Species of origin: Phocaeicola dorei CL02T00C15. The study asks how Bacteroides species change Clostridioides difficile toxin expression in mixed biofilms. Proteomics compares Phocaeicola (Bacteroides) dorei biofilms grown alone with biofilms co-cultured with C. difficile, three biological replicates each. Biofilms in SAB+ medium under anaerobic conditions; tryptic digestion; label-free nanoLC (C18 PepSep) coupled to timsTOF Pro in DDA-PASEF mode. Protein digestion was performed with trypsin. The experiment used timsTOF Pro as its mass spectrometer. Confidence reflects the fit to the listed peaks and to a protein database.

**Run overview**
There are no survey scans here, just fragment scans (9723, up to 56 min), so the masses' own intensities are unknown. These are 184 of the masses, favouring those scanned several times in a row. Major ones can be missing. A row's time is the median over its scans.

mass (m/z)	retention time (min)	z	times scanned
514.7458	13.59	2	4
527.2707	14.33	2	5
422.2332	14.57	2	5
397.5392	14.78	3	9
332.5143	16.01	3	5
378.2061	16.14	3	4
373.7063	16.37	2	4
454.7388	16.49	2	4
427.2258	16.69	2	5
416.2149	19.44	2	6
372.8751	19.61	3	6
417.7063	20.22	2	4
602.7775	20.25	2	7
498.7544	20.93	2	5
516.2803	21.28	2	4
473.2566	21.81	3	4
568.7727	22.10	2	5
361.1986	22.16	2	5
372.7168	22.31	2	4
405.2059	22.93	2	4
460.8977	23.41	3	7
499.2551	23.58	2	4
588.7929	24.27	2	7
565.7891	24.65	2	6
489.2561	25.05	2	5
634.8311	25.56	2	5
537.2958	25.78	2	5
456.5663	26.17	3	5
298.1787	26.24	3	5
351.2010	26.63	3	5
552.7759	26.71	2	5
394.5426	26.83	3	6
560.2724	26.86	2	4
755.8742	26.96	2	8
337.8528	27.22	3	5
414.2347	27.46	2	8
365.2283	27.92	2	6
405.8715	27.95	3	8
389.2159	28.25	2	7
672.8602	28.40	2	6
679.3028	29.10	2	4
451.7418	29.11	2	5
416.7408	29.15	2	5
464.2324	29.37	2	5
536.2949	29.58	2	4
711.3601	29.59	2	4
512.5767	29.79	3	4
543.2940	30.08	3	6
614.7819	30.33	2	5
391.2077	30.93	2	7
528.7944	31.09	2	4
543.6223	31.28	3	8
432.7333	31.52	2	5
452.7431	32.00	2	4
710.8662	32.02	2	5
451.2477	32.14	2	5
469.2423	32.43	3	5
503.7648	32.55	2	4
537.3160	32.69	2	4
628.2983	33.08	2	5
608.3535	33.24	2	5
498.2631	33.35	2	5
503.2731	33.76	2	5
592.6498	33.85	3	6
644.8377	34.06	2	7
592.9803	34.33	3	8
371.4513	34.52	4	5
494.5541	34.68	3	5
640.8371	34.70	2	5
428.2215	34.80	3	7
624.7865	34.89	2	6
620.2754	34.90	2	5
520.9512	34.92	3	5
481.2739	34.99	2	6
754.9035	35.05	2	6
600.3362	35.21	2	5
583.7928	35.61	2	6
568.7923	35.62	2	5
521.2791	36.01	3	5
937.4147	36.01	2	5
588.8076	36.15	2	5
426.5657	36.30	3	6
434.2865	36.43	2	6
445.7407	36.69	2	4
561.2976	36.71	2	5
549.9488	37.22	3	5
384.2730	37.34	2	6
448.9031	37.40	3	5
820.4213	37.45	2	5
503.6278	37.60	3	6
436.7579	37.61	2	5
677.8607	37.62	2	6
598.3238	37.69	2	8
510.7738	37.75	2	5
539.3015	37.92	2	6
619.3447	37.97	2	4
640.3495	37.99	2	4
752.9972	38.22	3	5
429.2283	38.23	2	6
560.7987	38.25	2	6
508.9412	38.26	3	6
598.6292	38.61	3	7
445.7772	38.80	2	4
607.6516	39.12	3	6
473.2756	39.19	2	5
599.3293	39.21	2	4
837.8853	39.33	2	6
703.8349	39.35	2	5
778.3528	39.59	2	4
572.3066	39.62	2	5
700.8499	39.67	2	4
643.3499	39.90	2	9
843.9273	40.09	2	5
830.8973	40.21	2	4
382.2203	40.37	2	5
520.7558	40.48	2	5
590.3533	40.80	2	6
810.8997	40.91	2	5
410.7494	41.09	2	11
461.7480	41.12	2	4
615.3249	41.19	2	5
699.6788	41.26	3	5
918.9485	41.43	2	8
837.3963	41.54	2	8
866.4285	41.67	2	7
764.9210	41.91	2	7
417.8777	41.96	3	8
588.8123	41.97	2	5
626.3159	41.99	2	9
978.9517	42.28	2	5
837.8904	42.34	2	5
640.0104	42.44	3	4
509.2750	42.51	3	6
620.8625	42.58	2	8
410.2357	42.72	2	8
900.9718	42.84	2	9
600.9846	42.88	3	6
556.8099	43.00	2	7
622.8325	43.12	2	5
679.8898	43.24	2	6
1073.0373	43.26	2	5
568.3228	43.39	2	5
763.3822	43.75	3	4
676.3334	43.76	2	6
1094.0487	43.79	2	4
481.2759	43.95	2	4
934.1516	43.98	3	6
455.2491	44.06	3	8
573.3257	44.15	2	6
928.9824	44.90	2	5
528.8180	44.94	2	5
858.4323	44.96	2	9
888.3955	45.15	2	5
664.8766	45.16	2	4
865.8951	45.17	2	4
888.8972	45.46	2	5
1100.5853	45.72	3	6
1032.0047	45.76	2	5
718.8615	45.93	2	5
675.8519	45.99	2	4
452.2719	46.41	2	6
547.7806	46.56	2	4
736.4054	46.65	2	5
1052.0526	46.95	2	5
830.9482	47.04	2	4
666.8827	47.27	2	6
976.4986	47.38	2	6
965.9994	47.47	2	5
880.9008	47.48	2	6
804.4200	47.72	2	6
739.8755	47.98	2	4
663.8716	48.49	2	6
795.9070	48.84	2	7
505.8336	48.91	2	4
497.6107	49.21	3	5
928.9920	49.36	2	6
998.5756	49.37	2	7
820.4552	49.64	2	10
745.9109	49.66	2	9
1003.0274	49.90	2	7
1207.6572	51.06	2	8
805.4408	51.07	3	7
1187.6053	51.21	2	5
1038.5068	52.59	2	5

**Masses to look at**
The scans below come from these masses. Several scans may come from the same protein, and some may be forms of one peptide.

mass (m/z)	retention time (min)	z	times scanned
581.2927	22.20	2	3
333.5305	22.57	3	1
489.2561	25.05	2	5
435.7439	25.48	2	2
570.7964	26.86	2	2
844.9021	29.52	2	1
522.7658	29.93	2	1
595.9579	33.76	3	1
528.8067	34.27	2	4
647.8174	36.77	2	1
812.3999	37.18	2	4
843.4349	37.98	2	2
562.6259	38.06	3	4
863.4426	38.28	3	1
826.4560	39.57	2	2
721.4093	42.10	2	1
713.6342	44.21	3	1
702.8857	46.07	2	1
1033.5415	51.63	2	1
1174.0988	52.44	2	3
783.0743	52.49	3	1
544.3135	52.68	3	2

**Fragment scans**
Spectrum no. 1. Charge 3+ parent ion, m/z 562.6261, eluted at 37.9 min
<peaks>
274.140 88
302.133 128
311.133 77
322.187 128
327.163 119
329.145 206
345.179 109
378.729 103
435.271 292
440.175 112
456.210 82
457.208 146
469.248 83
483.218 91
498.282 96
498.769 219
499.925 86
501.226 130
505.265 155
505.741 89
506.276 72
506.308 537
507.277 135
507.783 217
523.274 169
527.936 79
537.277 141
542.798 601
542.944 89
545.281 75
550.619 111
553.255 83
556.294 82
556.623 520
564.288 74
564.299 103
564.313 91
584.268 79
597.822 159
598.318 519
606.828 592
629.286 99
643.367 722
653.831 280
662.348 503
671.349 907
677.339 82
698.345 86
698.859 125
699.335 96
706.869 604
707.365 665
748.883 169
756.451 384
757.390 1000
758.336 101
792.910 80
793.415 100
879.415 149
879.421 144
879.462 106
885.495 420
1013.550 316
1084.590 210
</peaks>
Rank 1: TATAEQAQEIHAFIR
Match probability: 0.99
Peak labels: y_3 = 435.271, y_4 = 506.308, y_5 = 643.367, y_5++ = 322.187, y_6 = 756.451, y_6++ = 378.729, y_7 = 885.495, y_8 = 1013.550, y_8++ = 507.277, y_9 = 1084.590, y_9++ = 542.798, y_10++ = 606.828, y_11++ = 671.349, y_12++ = 706.869, y_13++ = 757.390, y_13+++ = 505.265, y_14++ = 792.910, b_3 = 274.140, b_4 = 345.179, y_8-NH3++ = 498.769, y_10-H2O++ = 597.822, y_10-NH3++ = 598.318, y_11-H2O++ = 662.348, y_13-NH3++ = 748.883, b_4-H2O = 327.163, b_5-H2O = 456.210, b_6-H2O = 584.268, precursor-H2O+++ = 556.623, internal-TAE = 302.133, internal-AEQ-H2O = 311.133, internal-AEQ = 329.145, internal-EQAQ = 457.208, y_12++ iso1 = 707.365, y_14++ iso1 = 793.415

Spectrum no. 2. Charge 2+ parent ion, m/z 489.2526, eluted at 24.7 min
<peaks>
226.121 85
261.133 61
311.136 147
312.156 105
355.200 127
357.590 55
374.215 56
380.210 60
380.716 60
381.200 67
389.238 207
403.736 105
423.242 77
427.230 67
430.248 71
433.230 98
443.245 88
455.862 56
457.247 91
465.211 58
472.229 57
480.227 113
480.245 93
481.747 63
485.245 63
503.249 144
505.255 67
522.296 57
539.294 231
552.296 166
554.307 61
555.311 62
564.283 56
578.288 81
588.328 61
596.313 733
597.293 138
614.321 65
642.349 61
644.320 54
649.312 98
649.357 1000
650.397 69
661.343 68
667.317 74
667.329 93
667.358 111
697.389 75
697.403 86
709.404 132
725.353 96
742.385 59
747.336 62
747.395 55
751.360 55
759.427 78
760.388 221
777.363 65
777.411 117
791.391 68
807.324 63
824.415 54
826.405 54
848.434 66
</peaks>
Rank 1: EAQPYLEK
Match probability: 0.90
Peak labels: y_3 = 389.238, y_4 = 552.296, y_5 = 649.357, y_6 = 777.411, y_7 = 848.434, y_6-NH3 = 760.388, y_6-H2O++ = 380.210, b_3-H2O = 311.136, precursor-H2O++ = 480.245, internal-PYLE = 503.249

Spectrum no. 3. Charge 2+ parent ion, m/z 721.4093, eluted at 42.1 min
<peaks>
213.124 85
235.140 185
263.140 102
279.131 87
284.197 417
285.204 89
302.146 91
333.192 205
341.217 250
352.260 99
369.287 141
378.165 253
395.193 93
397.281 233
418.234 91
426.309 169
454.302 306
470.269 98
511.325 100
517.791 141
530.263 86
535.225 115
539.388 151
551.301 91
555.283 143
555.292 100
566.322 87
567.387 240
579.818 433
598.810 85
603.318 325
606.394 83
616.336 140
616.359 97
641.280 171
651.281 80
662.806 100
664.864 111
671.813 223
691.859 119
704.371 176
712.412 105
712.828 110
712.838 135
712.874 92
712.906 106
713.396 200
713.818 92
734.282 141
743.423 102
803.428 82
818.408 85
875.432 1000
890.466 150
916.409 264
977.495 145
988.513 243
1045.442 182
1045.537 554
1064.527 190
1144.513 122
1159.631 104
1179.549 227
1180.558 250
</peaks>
Rank 1: LGIIGLGNTGQATAR
Match probability: 0.99
Peak labels: y_4 = 418.234, y_6 = 603.318, y_7 = 704.371, y_8 = 818.408, y_9 = 875.432, y_10 = 988.513, y_11 = 1045.537, y_12++ = 579.818, y_14++ = 664.864, b_3 = 284.197, b_4 = 397.281, b_5 = 454.302, b_6 = 567.387, b_7-H2O = 606.394, a_4 = 369.287, a_5 = 426.309, a_6 = 539.388, precursor-H2O++ = 712.412, precursor-NH3++ = 712.906, internal-GIIG = 341.217
Further peaks fit a co-eluting peptide: VYDSSSDELIWK/2 at m/z 721.35, with b_2 = 263.140, y_2 = 333.192, b_3 = 378.165, y_6 = 803.428, y_7 = 890.466, y_8 = 977.495, y_9 = 1064.527, y_10 = 1179.549

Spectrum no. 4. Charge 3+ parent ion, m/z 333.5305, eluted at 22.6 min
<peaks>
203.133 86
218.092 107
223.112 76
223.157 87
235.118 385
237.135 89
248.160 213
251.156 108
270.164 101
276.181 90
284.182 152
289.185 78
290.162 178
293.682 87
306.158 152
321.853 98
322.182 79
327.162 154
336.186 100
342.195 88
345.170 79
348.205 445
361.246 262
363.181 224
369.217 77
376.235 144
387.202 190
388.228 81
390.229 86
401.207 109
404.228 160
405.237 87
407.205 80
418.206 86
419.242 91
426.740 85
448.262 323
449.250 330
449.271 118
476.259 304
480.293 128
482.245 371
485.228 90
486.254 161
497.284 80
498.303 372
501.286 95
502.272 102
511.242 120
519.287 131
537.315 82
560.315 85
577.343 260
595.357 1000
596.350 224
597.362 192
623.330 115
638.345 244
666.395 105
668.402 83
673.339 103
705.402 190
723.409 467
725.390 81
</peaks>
Rank 1: KFGAPHITK
Match probability: 0.99
Peak labels: y_2 = 248.160, y_3 = 361.246, y_4 = 498.303, y_5 = 595.357, y_6 = 666.395, y_7 = 723.409, b_4 = 404.228, b_5 = 501.286, b_6 = 638.345, b_8++ = 426.740, y_4-H2O = 480.293, y_5-H2O = 577.343, y_7-H2O = 705.402, b_4-NH3 = 387.202, a_4 = 376.235, internal-APH = 306.158, internal-PHI = 348.205, internal-APHI = 419.242, internal-PHIT = 449.250

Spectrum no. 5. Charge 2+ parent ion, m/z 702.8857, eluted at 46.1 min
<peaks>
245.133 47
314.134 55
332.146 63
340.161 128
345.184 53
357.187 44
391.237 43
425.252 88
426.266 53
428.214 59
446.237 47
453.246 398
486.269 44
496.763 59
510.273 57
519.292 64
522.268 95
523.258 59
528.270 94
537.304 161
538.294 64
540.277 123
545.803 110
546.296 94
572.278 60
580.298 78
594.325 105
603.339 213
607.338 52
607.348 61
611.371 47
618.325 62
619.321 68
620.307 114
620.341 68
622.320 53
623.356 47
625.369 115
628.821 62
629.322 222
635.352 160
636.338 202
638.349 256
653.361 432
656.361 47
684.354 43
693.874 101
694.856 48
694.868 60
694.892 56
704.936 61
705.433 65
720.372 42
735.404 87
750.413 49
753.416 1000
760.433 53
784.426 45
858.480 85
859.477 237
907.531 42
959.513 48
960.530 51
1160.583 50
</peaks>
Rank 1: TETLTPLVVDMGK as its M+1 isotope
Match probability: 0.60
Peak labels: y_8 = 858.480, y_9 = 959.513, b_3 = 332.146, b_3-H2O = 314.134, b_5-H2O = 528.270, precursor-NH3++ = 693.874, y_8 iso1 = 859.477

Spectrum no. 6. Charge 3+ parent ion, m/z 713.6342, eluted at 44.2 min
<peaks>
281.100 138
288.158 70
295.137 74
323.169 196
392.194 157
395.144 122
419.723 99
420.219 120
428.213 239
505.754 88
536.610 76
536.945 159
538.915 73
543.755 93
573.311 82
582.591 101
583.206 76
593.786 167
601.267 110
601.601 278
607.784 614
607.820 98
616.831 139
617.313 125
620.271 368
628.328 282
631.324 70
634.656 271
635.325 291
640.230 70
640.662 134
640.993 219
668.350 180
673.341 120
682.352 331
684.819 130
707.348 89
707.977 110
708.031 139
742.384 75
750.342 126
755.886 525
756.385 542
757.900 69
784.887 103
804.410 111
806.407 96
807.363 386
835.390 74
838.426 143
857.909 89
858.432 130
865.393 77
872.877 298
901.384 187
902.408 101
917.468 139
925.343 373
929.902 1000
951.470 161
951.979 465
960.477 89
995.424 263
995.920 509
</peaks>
Rank 1: KEDKPEMPMGAPGMGGMGGMM
Match probability: 0.99
Peak labels: y_2 = 281.100, y_4 = 395.144, y_6 = 583.206, y_7 = 640.230, y_10 = 925.343, b_9++ = 543.755, b_11++ = 607.784, b_13++ = 684.819, b_14++ = 750.342, b_16++ = 807.363, b_17++ = 872.877, b_19++ = 929.902, b_20++ = 995.424, b_20++ iso1 = 995.920

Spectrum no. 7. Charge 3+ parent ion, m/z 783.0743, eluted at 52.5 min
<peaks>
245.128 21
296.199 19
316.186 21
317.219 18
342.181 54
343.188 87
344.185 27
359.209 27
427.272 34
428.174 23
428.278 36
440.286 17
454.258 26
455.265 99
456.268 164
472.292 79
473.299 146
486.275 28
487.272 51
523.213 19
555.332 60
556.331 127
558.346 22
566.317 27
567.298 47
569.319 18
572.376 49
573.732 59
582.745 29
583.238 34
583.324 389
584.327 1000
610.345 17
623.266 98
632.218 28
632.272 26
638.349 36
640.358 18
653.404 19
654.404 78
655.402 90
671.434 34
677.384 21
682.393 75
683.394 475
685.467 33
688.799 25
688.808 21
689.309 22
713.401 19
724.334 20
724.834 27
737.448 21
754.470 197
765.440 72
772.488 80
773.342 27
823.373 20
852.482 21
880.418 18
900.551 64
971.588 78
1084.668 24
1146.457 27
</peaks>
Rank 1: TGDDAGDGTTTATVLAQSIVGVGLK
Match probability: 0.90
Peak labels: y_3 = 317.219, y_5 = 473.299, y_6 = 572.376, y_7 = 685.467, y_8 = 772.488, y_9 = 900.551, y_10 = 971.588, y_11 = 1084.668, b_7 = 632.218, y_8-H2O = 754.470, b_13-H2O = 1146.457

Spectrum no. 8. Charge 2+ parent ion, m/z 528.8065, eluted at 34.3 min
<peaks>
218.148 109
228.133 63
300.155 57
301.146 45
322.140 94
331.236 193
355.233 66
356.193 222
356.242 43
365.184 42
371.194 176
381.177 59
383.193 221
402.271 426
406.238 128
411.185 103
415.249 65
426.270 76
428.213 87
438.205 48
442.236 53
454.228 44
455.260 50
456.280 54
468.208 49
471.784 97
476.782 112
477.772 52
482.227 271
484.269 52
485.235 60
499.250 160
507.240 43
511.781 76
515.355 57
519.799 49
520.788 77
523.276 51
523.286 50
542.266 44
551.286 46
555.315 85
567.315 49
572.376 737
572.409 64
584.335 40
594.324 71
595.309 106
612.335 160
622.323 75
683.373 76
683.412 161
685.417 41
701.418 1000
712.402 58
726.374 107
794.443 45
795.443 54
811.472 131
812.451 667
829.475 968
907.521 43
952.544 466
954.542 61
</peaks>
Rank 1: NLQEGIALAK
Match probability: 0.99
Peak labels: y_2 = 218.148, y_3 = 331.236, y_4 = 402.271, y_5 = 515.355, y_6 = 572.376, y_7 = 701.418, y_8 = 829.475, y_9++ = 471.784, b_2 = 228.133, b_3 = 356.193, b_4 = 485.235, b_7 = 726.374, y_7-H2O = 683.412, y_8-H2O = 811.472, y_8-NH3 = 812.451, y_8-H2O++ = 406.238, b_4-NH3 = 468.208, precursor-H2O++ = 519.799, internal-EGI = 300.155, internal-GIAL = 355.233, internal-LQE = 371.194, internal-LQEG = 428.213

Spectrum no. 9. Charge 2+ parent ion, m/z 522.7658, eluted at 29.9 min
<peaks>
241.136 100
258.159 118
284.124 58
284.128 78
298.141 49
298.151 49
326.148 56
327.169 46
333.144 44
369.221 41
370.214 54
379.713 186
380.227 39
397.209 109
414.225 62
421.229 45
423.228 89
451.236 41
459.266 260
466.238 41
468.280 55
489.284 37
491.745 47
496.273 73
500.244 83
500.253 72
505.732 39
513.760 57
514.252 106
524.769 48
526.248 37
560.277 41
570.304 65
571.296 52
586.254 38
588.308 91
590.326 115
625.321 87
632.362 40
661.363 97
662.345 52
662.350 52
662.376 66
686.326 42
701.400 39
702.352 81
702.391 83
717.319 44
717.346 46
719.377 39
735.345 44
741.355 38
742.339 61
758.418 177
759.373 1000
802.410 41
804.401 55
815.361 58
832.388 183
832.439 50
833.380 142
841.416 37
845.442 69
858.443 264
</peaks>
Rank 1: WVGNEGGLGR
Match probability: 0.99
Peak labels: y_5 = 459.266, y_6 = 588.308, y_7 = 702.352, y_8 = 759.373, y_9 = 858.443, y_6-H2O = 570.304, y_8-H2O = 741.355, y_8-NH3 = 742.339, y_9-NH3 = 841.416, a_2 = 258.159, precursor-H2O++ = 513.760, precursor-NH3++ = 514.252

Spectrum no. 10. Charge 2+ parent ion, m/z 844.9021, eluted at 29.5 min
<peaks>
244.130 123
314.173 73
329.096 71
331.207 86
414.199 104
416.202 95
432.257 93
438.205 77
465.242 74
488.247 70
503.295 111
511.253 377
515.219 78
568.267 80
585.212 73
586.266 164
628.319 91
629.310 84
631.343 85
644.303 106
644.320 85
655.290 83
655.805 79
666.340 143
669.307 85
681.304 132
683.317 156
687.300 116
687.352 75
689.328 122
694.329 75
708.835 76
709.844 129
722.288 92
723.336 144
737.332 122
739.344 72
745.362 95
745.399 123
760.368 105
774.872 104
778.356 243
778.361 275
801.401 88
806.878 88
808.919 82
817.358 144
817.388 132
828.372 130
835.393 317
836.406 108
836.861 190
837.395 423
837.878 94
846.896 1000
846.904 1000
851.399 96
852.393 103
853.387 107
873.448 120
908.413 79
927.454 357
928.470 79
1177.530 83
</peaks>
Rank 1: AAEWGATEQNQATVGR
Match probability: 0.90
Peak labels: y_3 = 331.207, y_4 = 432.257, y_5 = 503.295, y_6 = 631.343, y_7 = 745.399, y_8 = 873.448, b_5 = 515.219, b_6 = 586.266, b_7 = 687.300, b_7-H2O = 669.307, a_3 = 244.130

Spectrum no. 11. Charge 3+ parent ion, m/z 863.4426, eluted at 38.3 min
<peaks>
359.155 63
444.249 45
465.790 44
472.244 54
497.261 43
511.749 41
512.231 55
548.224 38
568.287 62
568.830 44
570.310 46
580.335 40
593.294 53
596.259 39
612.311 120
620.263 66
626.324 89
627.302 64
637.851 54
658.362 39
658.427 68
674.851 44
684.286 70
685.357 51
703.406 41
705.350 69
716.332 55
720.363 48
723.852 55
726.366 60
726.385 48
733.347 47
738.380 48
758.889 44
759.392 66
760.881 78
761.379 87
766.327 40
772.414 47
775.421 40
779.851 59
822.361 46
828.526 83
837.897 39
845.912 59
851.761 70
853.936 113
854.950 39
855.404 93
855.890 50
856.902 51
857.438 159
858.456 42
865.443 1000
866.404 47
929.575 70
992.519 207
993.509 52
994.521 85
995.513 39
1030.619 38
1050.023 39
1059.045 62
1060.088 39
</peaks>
Rank 1: ASEALEGLKGDNEDETTGIEIIKR
Match probability: 0.90
Peak labels: y_5 = 658.427, y_7 = 828.526, y_8 = 929.575, y_9 = 1030.619, y_10++ = 580.335, y_11++ = 637.851, y_13++ = 759.392, y_18++ = 994.521, y_19++ = 1059.045, b_4 = 359.155, b_5 = 472.244, b_12++ = 593.294, b_15++ = 779.851, y_19-H2O++ = 1050.023, precursor-H2O+++ = 857.438

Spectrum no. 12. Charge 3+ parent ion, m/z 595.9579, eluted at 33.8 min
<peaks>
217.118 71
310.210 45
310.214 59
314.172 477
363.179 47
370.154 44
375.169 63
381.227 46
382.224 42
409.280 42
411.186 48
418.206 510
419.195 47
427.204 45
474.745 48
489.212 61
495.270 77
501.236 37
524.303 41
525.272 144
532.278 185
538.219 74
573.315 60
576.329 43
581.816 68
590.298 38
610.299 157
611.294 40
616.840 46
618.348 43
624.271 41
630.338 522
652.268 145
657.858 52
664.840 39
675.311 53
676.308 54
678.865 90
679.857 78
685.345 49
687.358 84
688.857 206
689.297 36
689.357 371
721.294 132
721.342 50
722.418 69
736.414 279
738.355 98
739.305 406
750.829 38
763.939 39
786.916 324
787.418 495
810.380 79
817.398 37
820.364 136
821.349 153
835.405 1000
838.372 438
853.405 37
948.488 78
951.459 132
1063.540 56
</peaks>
Rank 1: YPNYNSVIPQDNPHK
Match probability: 0.90
Other candidates: PYNYNSVIPQDNPHK (prob. 0.10)
The peaks leave doubt about the order of one residue pair.
Peak labels (best match): y_3 = 381.227, y_4 = 495.270, y_5 = 610.299, y_6 = 738.355, y_7 = 835.405, y_7++ = 418.206, y_8 = 948.488, y_8++ = 474.745, b_3 = 375.169, b_5 = 652.268, b_6 = 739.305, b_7 = 838.372, b_8 = 951.459, b_14++ = 820.364, y_7-H2O = 817.398, b_6-H2O = 721.294, b_7-NH3 = 821.349, a_7 = 810.380, internal-VIP = 310.214, internal-PNYN = 489.212, internal-PNYNSV = 675.311, internal-PQDNPH = 689.297

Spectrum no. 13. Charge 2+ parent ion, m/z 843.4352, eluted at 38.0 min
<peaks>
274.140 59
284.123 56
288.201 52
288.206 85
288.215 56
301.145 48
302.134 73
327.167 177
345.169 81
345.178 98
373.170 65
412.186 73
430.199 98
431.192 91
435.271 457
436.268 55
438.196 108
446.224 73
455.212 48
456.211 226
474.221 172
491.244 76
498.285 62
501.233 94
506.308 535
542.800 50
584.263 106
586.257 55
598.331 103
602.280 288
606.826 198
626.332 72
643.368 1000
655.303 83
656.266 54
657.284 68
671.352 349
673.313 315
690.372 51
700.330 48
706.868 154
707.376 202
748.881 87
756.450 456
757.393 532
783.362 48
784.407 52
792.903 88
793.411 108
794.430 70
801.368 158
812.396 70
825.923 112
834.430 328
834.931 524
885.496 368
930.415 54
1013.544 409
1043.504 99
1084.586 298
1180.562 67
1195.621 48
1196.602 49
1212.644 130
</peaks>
Same neutral mass as scan 1, at another charge and at about the same time. Recurring here: scan 1's y_8, y_9, y_9++, y_10++, y_11++, y_12++, y_13++ and y_14++.
Rank 1: TATAEQAQEIHAFIR
Match probability: 0.99
Peak labels: y_2 = 288.201, y_3 = 435.271, y_4 = 506.308, y_5 = 643.368, y_6 = 756.450, y_7 = 885.496, y_8 = 1013.544, y_9 = 1084.586, y_9++ = 542.800, y_10 = 1212.644, y_10++ = 606.826, y_11++ = 671.352, y_12++ = 706.868, y_13++ = 757.393, y_14++ = 792.903, b_3 = 274.140, b_4 = 345.178, b_5 = 474.221, b_6 = 602.280, b_7 = 673.313, b_8 = 801.368, b_9 = 930.415, b_10 = 1043.504, b_11 = 1180.562, y_5-NH3 = 626.332, y_8-H2O++ = 498.285, y_10-NH3 = 1195.621, y_13-NH3++ = 748.881, y_14-NH3++ = 784.407, b_4-H2O = 327.167, b_5-H2O = 456.211, b_6-H2O = 584.263, b_7-H2O = 655.303, b_8-H2O = 783.362, a_5 = 446.224, precursor-H2O++ = 834.430, precursor-NH3++ = 834.931, internal-TAE-H2O = 284.123, internal-TAE = 302.134, internal-ATAE = 373.170, y_12++ iso1 = 707.376, y_14++ iso1 = 793.411

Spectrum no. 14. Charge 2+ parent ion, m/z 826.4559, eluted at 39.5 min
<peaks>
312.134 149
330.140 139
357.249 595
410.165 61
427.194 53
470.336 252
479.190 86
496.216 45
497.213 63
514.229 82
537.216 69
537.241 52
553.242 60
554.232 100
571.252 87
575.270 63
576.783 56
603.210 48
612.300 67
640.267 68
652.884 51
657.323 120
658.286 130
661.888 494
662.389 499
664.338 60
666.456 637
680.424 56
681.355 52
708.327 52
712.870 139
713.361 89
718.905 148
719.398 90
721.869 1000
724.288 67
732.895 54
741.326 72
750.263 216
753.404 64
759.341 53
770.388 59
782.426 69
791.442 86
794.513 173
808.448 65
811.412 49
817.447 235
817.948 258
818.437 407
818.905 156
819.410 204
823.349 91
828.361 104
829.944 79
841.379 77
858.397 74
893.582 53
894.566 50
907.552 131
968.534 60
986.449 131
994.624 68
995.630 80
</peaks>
Rank 1: AGSNPSGSTVQPVLPLK
Match probability: 0.99
Peak labels: y_3 = 357.249, y_4 = 470.336, y_6 = 666.456, y_7 = 794.513, y_8 = 893.582, y_9 = 994.624, y_13++ = 661.888, y_14++ = 718.905, b_4 = 330.140, b_5 = 427.194, b_6 = 514.229, b_7 = 571.252, b_8 = 658.286, b_9 = 759.341, b_10 = 858.397, b_11 = 986.449, y_13-H2O++ = 652.884, y_16-NH3++ = 782.426, b_4-H2O = 312.134, b_5-NH3 = 410.165, b_6-H2O = 496.216, b_7-H2O = 553.242, b_8-H2O = 640.267, b_9-H2O = 741.326, b_10-NH3 = 841.379, precursor-H2O++ = 817.447, precursor-NH3++ = 817.948, y_13++ iso1 = 662.389, y_9 iso1 = 995.630

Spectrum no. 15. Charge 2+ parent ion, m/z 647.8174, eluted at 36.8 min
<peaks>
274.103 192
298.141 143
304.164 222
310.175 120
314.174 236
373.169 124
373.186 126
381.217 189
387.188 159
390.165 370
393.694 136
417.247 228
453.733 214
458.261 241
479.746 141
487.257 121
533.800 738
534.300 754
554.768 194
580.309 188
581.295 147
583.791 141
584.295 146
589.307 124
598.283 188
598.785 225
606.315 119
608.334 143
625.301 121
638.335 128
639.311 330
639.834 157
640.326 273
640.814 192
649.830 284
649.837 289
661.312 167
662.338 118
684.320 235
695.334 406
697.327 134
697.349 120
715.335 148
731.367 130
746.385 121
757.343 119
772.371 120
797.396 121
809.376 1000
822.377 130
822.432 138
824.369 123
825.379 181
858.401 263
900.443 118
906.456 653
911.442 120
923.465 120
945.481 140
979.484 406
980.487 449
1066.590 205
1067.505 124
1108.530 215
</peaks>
Rank 1: VSEGINDYLER
Match probability: 0.99
Peak labels: y_2 = 304.164, y_3 = 417.247, y_4 = 580.309, y_5 = 695.334, y_6 = 809.376, y_8 = 979.484, y_9 = 1108.530, y_9++ = 554.768, y_10++ = 598.283, b_4 = 373.169, b_7 = 715.335, b_3-H2O = 298.141, b_7-H2O = 697.327, precursor-NH3++ = 639.311, internal-SEG = 274.103, internal-SEGI = 387.188, y_10++ iso1 = 598.785, y_8 iso1 = 980.487

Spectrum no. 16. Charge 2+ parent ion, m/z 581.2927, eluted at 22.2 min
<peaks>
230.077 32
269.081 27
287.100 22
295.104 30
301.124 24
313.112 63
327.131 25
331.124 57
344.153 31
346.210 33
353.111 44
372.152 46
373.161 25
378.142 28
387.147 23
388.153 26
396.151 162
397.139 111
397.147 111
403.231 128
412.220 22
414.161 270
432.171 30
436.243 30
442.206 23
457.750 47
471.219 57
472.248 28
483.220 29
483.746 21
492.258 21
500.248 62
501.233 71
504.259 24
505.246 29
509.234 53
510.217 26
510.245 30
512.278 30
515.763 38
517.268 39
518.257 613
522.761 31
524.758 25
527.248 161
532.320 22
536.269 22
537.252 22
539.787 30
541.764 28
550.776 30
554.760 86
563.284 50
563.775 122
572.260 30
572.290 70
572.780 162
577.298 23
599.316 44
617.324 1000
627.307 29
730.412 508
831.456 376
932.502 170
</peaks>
Rank 1: DNTTIVN[+0.9840]GAGAK
Match probability: 0.99
Peak labels: y_4 = 346.210, y_5 = 403.231, y_6 = 518.257, y_7 = 617.324, y_8 = 730.412, y_9 = 831.456, y_10 = 932.502, b_2 = 230.077, b_3 = 331.124, b_4 = 432.171, y_6-NH3 = 501.233, y_10-H2O++ = 457.750, b_3-H2O = 313.112, b_4-H2O = 414.161, b_5-H2O = 527.248, precursor-H2O++ = 572.290, precursor-NH3++ = 572.780

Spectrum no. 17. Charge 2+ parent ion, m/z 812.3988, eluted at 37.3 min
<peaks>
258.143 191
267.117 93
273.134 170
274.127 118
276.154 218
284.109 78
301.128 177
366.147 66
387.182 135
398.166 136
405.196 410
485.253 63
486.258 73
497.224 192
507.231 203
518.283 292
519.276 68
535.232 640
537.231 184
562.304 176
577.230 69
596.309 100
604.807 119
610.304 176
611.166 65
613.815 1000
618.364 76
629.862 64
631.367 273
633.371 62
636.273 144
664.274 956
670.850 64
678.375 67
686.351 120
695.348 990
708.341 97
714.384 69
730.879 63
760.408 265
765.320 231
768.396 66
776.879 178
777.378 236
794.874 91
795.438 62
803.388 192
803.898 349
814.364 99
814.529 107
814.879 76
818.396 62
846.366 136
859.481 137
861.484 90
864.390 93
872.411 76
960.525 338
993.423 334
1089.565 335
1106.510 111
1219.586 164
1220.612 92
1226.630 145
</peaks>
Rank 1: AYYHETVEILEEK
Match probability: 0.99
Peak labels: y_2 = 276.154, y_3 = 405.196, y_4 = 518.283, y_5 = 631.367, y_6 = 760.408, y_7 = 859.481, y_8 = 960.525, y_9 = 1089.565, y_10 = 1226.630, y_10++ = 613.815, y_11++ = 695.348, y_12++ = 776.879, b_3 = 398.166, b_4 = 535.232, b_5 = 664.274, b_6 = 765.320, b_7 = 864.390, b_8 = 993.423, b_8++ = 497.224, b_9 = 1106.510, b_10 = 1219.586, b_10++ = 610.304, y_2-H2O = 258.143, y_3-H2O = 387.182, y_10-H2O++ = 604.807, y_11-H2O++ = 686.351, b_7-H2O = 846.366, a_4 = 507.231, a_5 = 636.273, precursor-H2O++ = 803.388, precursor-NH3++ = 803.898, internal-YH-CO = 273.134, internal-YH = 301.128, y_12++ iso1 = 777.378

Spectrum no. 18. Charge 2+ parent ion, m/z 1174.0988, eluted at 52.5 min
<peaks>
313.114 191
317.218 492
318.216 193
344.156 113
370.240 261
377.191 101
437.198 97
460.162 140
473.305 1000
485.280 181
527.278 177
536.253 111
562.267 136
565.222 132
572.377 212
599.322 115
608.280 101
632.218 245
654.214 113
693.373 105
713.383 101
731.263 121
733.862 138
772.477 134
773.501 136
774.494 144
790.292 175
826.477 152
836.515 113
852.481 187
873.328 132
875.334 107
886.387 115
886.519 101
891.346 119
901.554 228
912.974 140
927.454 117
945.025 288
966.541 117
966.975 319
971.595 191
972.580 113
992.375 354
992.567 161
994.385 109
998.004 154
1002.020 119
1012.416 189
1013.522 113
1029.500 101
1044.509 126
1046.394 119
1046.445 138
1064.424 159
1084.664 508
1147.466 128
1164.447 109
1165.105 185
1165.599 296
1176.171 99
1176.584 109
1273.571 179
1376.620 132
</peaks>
The same neutral mass as scan 7, at another charge and at about the same time. Shared peaks include that scan's b_7, y_3, y_5, y_6, y_8, y_10 and y_11.
Rank 1: TGDDAGDGTTTATVLAQSIVGVGLK
Match probability: 0.99
Peak labels: y_3 = 317.218, y_5 = 473.305, y_6 = 572.377, y_8 = 772.477, y_10 = 971.595, y_11 = 1084.664, b_5 = 460.162, b_7 = 632.218, b_9 = 790.292, b_10 = 891.346, b_11 = 992.375, b_13 = 1164.447, b_15 = 1376.620, b_10-H2O = 873.328, precursor-H2O++ = 1165.105, precursor-NH3++ = 1165.599

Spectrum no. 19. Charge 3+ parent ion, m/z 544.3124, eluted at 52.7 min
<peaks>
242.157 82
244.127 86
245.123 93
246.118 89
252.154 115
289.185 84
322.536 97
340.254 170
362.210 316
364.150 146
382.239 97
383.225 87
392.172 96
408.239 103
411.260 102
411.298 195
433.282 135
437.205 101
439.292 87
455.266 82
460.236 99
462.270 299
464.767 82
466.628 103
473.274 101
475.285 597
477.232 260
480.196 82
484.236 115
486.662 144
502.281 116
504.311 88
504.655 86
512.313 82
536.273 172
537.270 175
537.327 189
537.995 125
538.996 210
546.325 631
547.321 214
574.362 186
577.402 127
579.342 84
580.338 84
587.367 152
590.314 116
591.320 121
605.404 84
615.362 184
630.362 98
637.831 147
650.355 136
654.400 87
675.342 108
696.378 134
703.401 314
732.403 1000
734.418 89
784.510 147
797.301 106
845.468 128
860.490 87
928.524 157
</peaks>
Rank 1: IILAYEPVWAIGTGK
Match probability: 0.99
Peak labels: y_4 = 362.210, y_5 = 475.285, y_6 = 546.325, y_7 = 732.403, y_9 = 928.524, y_9++ = 464.767, b_3 = 340.254, b_4 = 411.298, b_5 = 574.362, b_6 = 703.401, y_12-NH3++ = 637.831, internal-AYE = 364.150, internal-LAYE = 477.232

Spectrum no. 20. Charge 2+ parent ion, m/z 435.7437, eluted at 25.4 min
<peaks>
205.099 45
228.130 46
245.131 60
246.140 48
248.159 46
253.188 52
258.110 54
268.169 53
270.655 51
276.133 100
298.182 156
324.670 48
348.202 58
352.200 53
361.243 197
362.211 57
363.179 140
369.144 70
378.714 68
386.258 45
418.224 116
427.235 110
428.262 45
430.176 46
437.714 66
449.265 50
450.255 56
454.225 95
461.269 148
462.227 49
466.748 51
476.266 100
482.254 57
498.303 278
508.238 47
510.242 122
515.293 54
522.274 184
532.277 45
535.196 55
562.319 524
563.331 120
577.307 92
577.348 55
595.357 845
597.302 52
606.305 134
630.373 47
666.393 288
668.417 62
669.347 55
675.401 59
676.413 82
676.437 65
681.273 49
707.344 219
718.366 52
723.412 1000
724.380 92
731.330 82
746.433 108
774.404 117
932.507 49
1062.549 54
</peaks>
Against scan 4, this peptide measures about 128.10 Da lighter. Shared peaks include that scan's y_2, y_3, y_4, y_5, y_6 and y_7. Shifted by that mass: scan 4's b_4 to 276.133 (b_3 here), b_6 to 510.242 (b_5 here).
Rank 1: FGAPHITK
Match probability: 0.99
Peak labels: y_2 = 248.159, y_3 = 361.243, y_4 = 498.303, y_5 = 595.357, y_5++ = 298.182, y_6 = 666.393, y_7 = 723.412, y_7++ = 362.211, b_2 = 205.099, b_3 = 276.133, b_5 = 510.242, b_7 = 724.380, y_5-H2O = 577.348, a_5 = 482.254, precursor-NH3++ = 427.235, internal-PHI = 348.202, internal-HIT = 352.200, internal-GAPH = 363.179

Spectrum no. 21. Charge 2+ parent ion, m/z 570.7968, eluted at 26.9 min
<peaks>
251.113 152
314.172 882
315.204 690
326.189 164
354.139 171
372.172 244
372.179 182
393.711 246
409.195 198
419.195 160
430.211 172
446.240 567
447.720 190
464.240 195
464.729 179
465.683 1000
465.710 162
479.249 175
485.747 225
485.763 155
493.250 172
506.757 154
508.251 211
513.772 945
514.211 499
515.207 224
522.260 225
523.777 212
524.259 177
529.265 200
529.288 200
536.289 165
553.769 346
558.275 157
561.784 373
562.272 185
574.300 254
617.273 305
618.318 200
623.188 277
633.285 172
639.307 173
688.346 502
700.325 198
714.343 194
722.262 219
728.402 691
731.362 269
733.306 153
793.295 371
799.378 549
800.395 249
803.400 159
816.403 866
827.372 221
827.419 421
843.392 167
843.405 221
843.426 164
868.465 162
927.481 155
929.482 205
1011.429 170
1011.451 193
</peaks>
Rank 1: NPLQNQMPAK
Match probability: 0.99
Peak labels: y_3 = 315.204, y_4 = 446.240, y_5 = 574.300, y_6 = 688.346, y_7 = 816.403, y_8 = 929.482, y_9++ = 513.772, y_7-NH3 = 799.378, precursor-H2O++ = 561.784, precursor-NH3++ = 562.272

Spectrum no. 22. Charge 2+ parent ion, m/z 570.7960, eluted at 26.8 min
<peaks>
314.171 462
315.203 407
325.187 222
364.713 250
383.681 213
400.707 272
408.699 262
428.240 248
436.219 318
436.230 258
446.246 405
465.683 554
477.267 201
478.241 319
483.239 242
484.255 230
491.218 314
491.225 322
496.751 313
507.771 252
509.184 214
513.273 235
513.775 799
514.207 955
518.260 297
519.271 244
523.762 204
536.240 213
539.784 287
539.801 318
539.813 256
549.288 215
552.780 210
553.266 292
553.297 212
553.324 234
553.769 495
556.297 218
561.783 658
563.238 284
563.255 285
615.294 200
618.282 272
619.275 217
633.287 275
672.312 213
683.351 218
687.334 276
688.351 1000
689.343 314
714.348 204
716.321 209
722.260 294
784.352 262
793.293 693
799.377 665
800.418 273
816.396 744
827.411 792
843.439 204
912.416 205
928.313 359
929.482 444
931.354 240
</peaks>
The same precursor as scan 21 and at about the same time. Shared peaks include scan 21's y_3, y_4, y_6, y_7, y_8 and y_9++.
Rank 1: NPLQNQMPAK
Match probability: 0.99
Peak labels: y_3 = 315.203, y_4 = 446.246, y_6 = 688.351, y_7 = 816.396, y_7++ = 408.699, y_8 = 929.482, y_9++ = 513.775, b_3 = 325.187, y_7-NH3 = 799.377, b_4-NH3 = 436.219, b_5-H2O = 549.288, precursor-H2O++ = 561.783, internal-LQNQ = 484.255

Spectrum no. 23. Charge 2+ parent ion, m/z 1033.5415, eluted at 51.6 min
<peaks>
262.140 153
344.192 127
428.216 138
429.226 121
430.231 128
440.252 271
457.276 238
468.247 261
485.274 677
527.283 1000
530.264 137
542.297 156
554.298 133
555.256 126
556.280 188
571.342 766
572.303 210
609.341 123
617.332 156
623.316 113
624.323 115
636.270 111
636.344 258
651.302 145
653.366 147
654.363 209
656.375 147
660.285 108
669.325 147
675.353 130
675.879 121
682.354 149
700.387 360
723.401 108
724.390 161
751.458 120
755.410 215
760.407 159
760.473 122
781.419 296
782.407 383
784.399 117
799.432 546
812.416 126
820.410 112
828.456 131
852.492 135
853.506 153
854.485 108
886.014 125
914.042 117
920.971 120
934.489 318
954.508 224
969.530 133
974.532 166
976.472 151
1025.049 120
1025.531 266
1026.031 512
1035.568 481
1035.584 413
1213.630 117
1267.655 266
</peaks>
Rank 1: GTVNISNIGLYYAEPLVDK
Match probability: 0.99
Peak labels: y_2 = 262.140, y_5 = 571.342, y_6 = 700.387, y_8 = 934.489, y_11 = 1267.655, y_17++ = 954.508, b_5 = 485.274, b_6 = 572.303, b_8 = 799.432, b_10 = 969.530, y_12-NH3++ = 682.354, b_5-NH3 = 468.247, b_6-H2O = 554.298, b_7-NH3 = 669.325, b_8-H2O = 781.419, b_8-NH3 = 782.407, a_5 = 457.276

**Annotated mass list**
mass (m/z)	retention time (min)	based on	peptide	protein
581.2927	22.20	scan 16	DNTTIVN[+0.9840]GAGAK	groL
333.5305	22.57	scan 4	KFGAPHITK	groL
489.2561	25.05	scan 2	EAQPYLEK	Tetratricopeptide repeat protein (A0A5C6L947)
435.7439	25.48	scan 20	FGAPHITK	groL
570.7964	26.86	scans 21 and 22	NPLQNQMPAK	Family 10 glycosylhydrolase (A0A5C6LCR2)
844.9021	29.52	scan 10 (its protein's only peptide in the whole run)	AAEWGATEQNQATVGR	Cell surface protein (A0A4Q5HQR8) (rests on one peptide)
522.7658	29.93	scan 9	WVGNEGGLGR	alpha-L-fucosidase (A0AA95KNX1)
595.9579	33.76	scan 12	YPNYNSVIPQDNPHK	Beta sliding clamp (A0AA37KHK1)
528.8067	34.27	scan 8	NLQEGIALAK	tpiA
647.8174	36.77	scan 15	VSEGINDYLER	pyrD
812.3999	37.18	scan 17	AYYHETVEILEEK	tpiA
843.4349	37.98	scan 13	TATAEQAQEIHAFIR	tpiA
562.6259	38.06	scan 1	TATAEQAQEIHAFIR	tpiA
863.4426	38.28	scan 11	ASEALEGLKGDNEDETTGIEIIKR	groL
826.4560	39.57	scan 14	AGSNPSGSTVQPVLPLK	bglX
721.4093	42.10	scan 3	LGIIGLGNTGQATAR	D-2-hydroxyacid dehydrogenase (A0AB35CCR5)
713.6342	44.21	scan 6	KEDKPEMPMGAPGMGGMGGMM	groL
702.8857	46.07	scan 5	TETLTPLVVDMGK as its M+1 isotope (uncertain)	alpha-L-fucosidase (A0AA95KNX1), if the peptide is right
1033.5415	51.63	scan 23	GTVNISNIGLYYAEPLVDK	alpha-L-fucosidase (A0AA95KNX1)
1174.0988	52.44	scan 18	TGDDAGDGTTTATVLAQSIVGVGLK	groL
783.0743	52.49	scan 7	TGDDAGDGTTTATVLAQSIVGVGLK	groL
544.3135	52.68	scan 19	IILAYEPVWAIGTGK	tpiA

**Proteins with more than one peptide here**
- Scans 1, 8, 13, 17 and 19: 4 peptides of Triosephosphate isomerase (tpiA, A0A5M5ZUY7). These scans cover residues 15-24, 101-113 and 162-191 of its 251 residues.
- Scans 4, 6, 7, 11, 16, 18 and 20: 6 peptides of Chaperonin GroEL (groL, A0A076J079). These scans cover residues 42-50, 80-104, 328-339, 422-445 and 525-545 of its 545 residues.
- Scans 9 and 23: 2 peptides of alpha-L-fucosidase (QNN11_22620, A0AA95KNX1). These scans cover residues 241-250 and 463-481 of its 619 residues. Scan 5 may belong here too.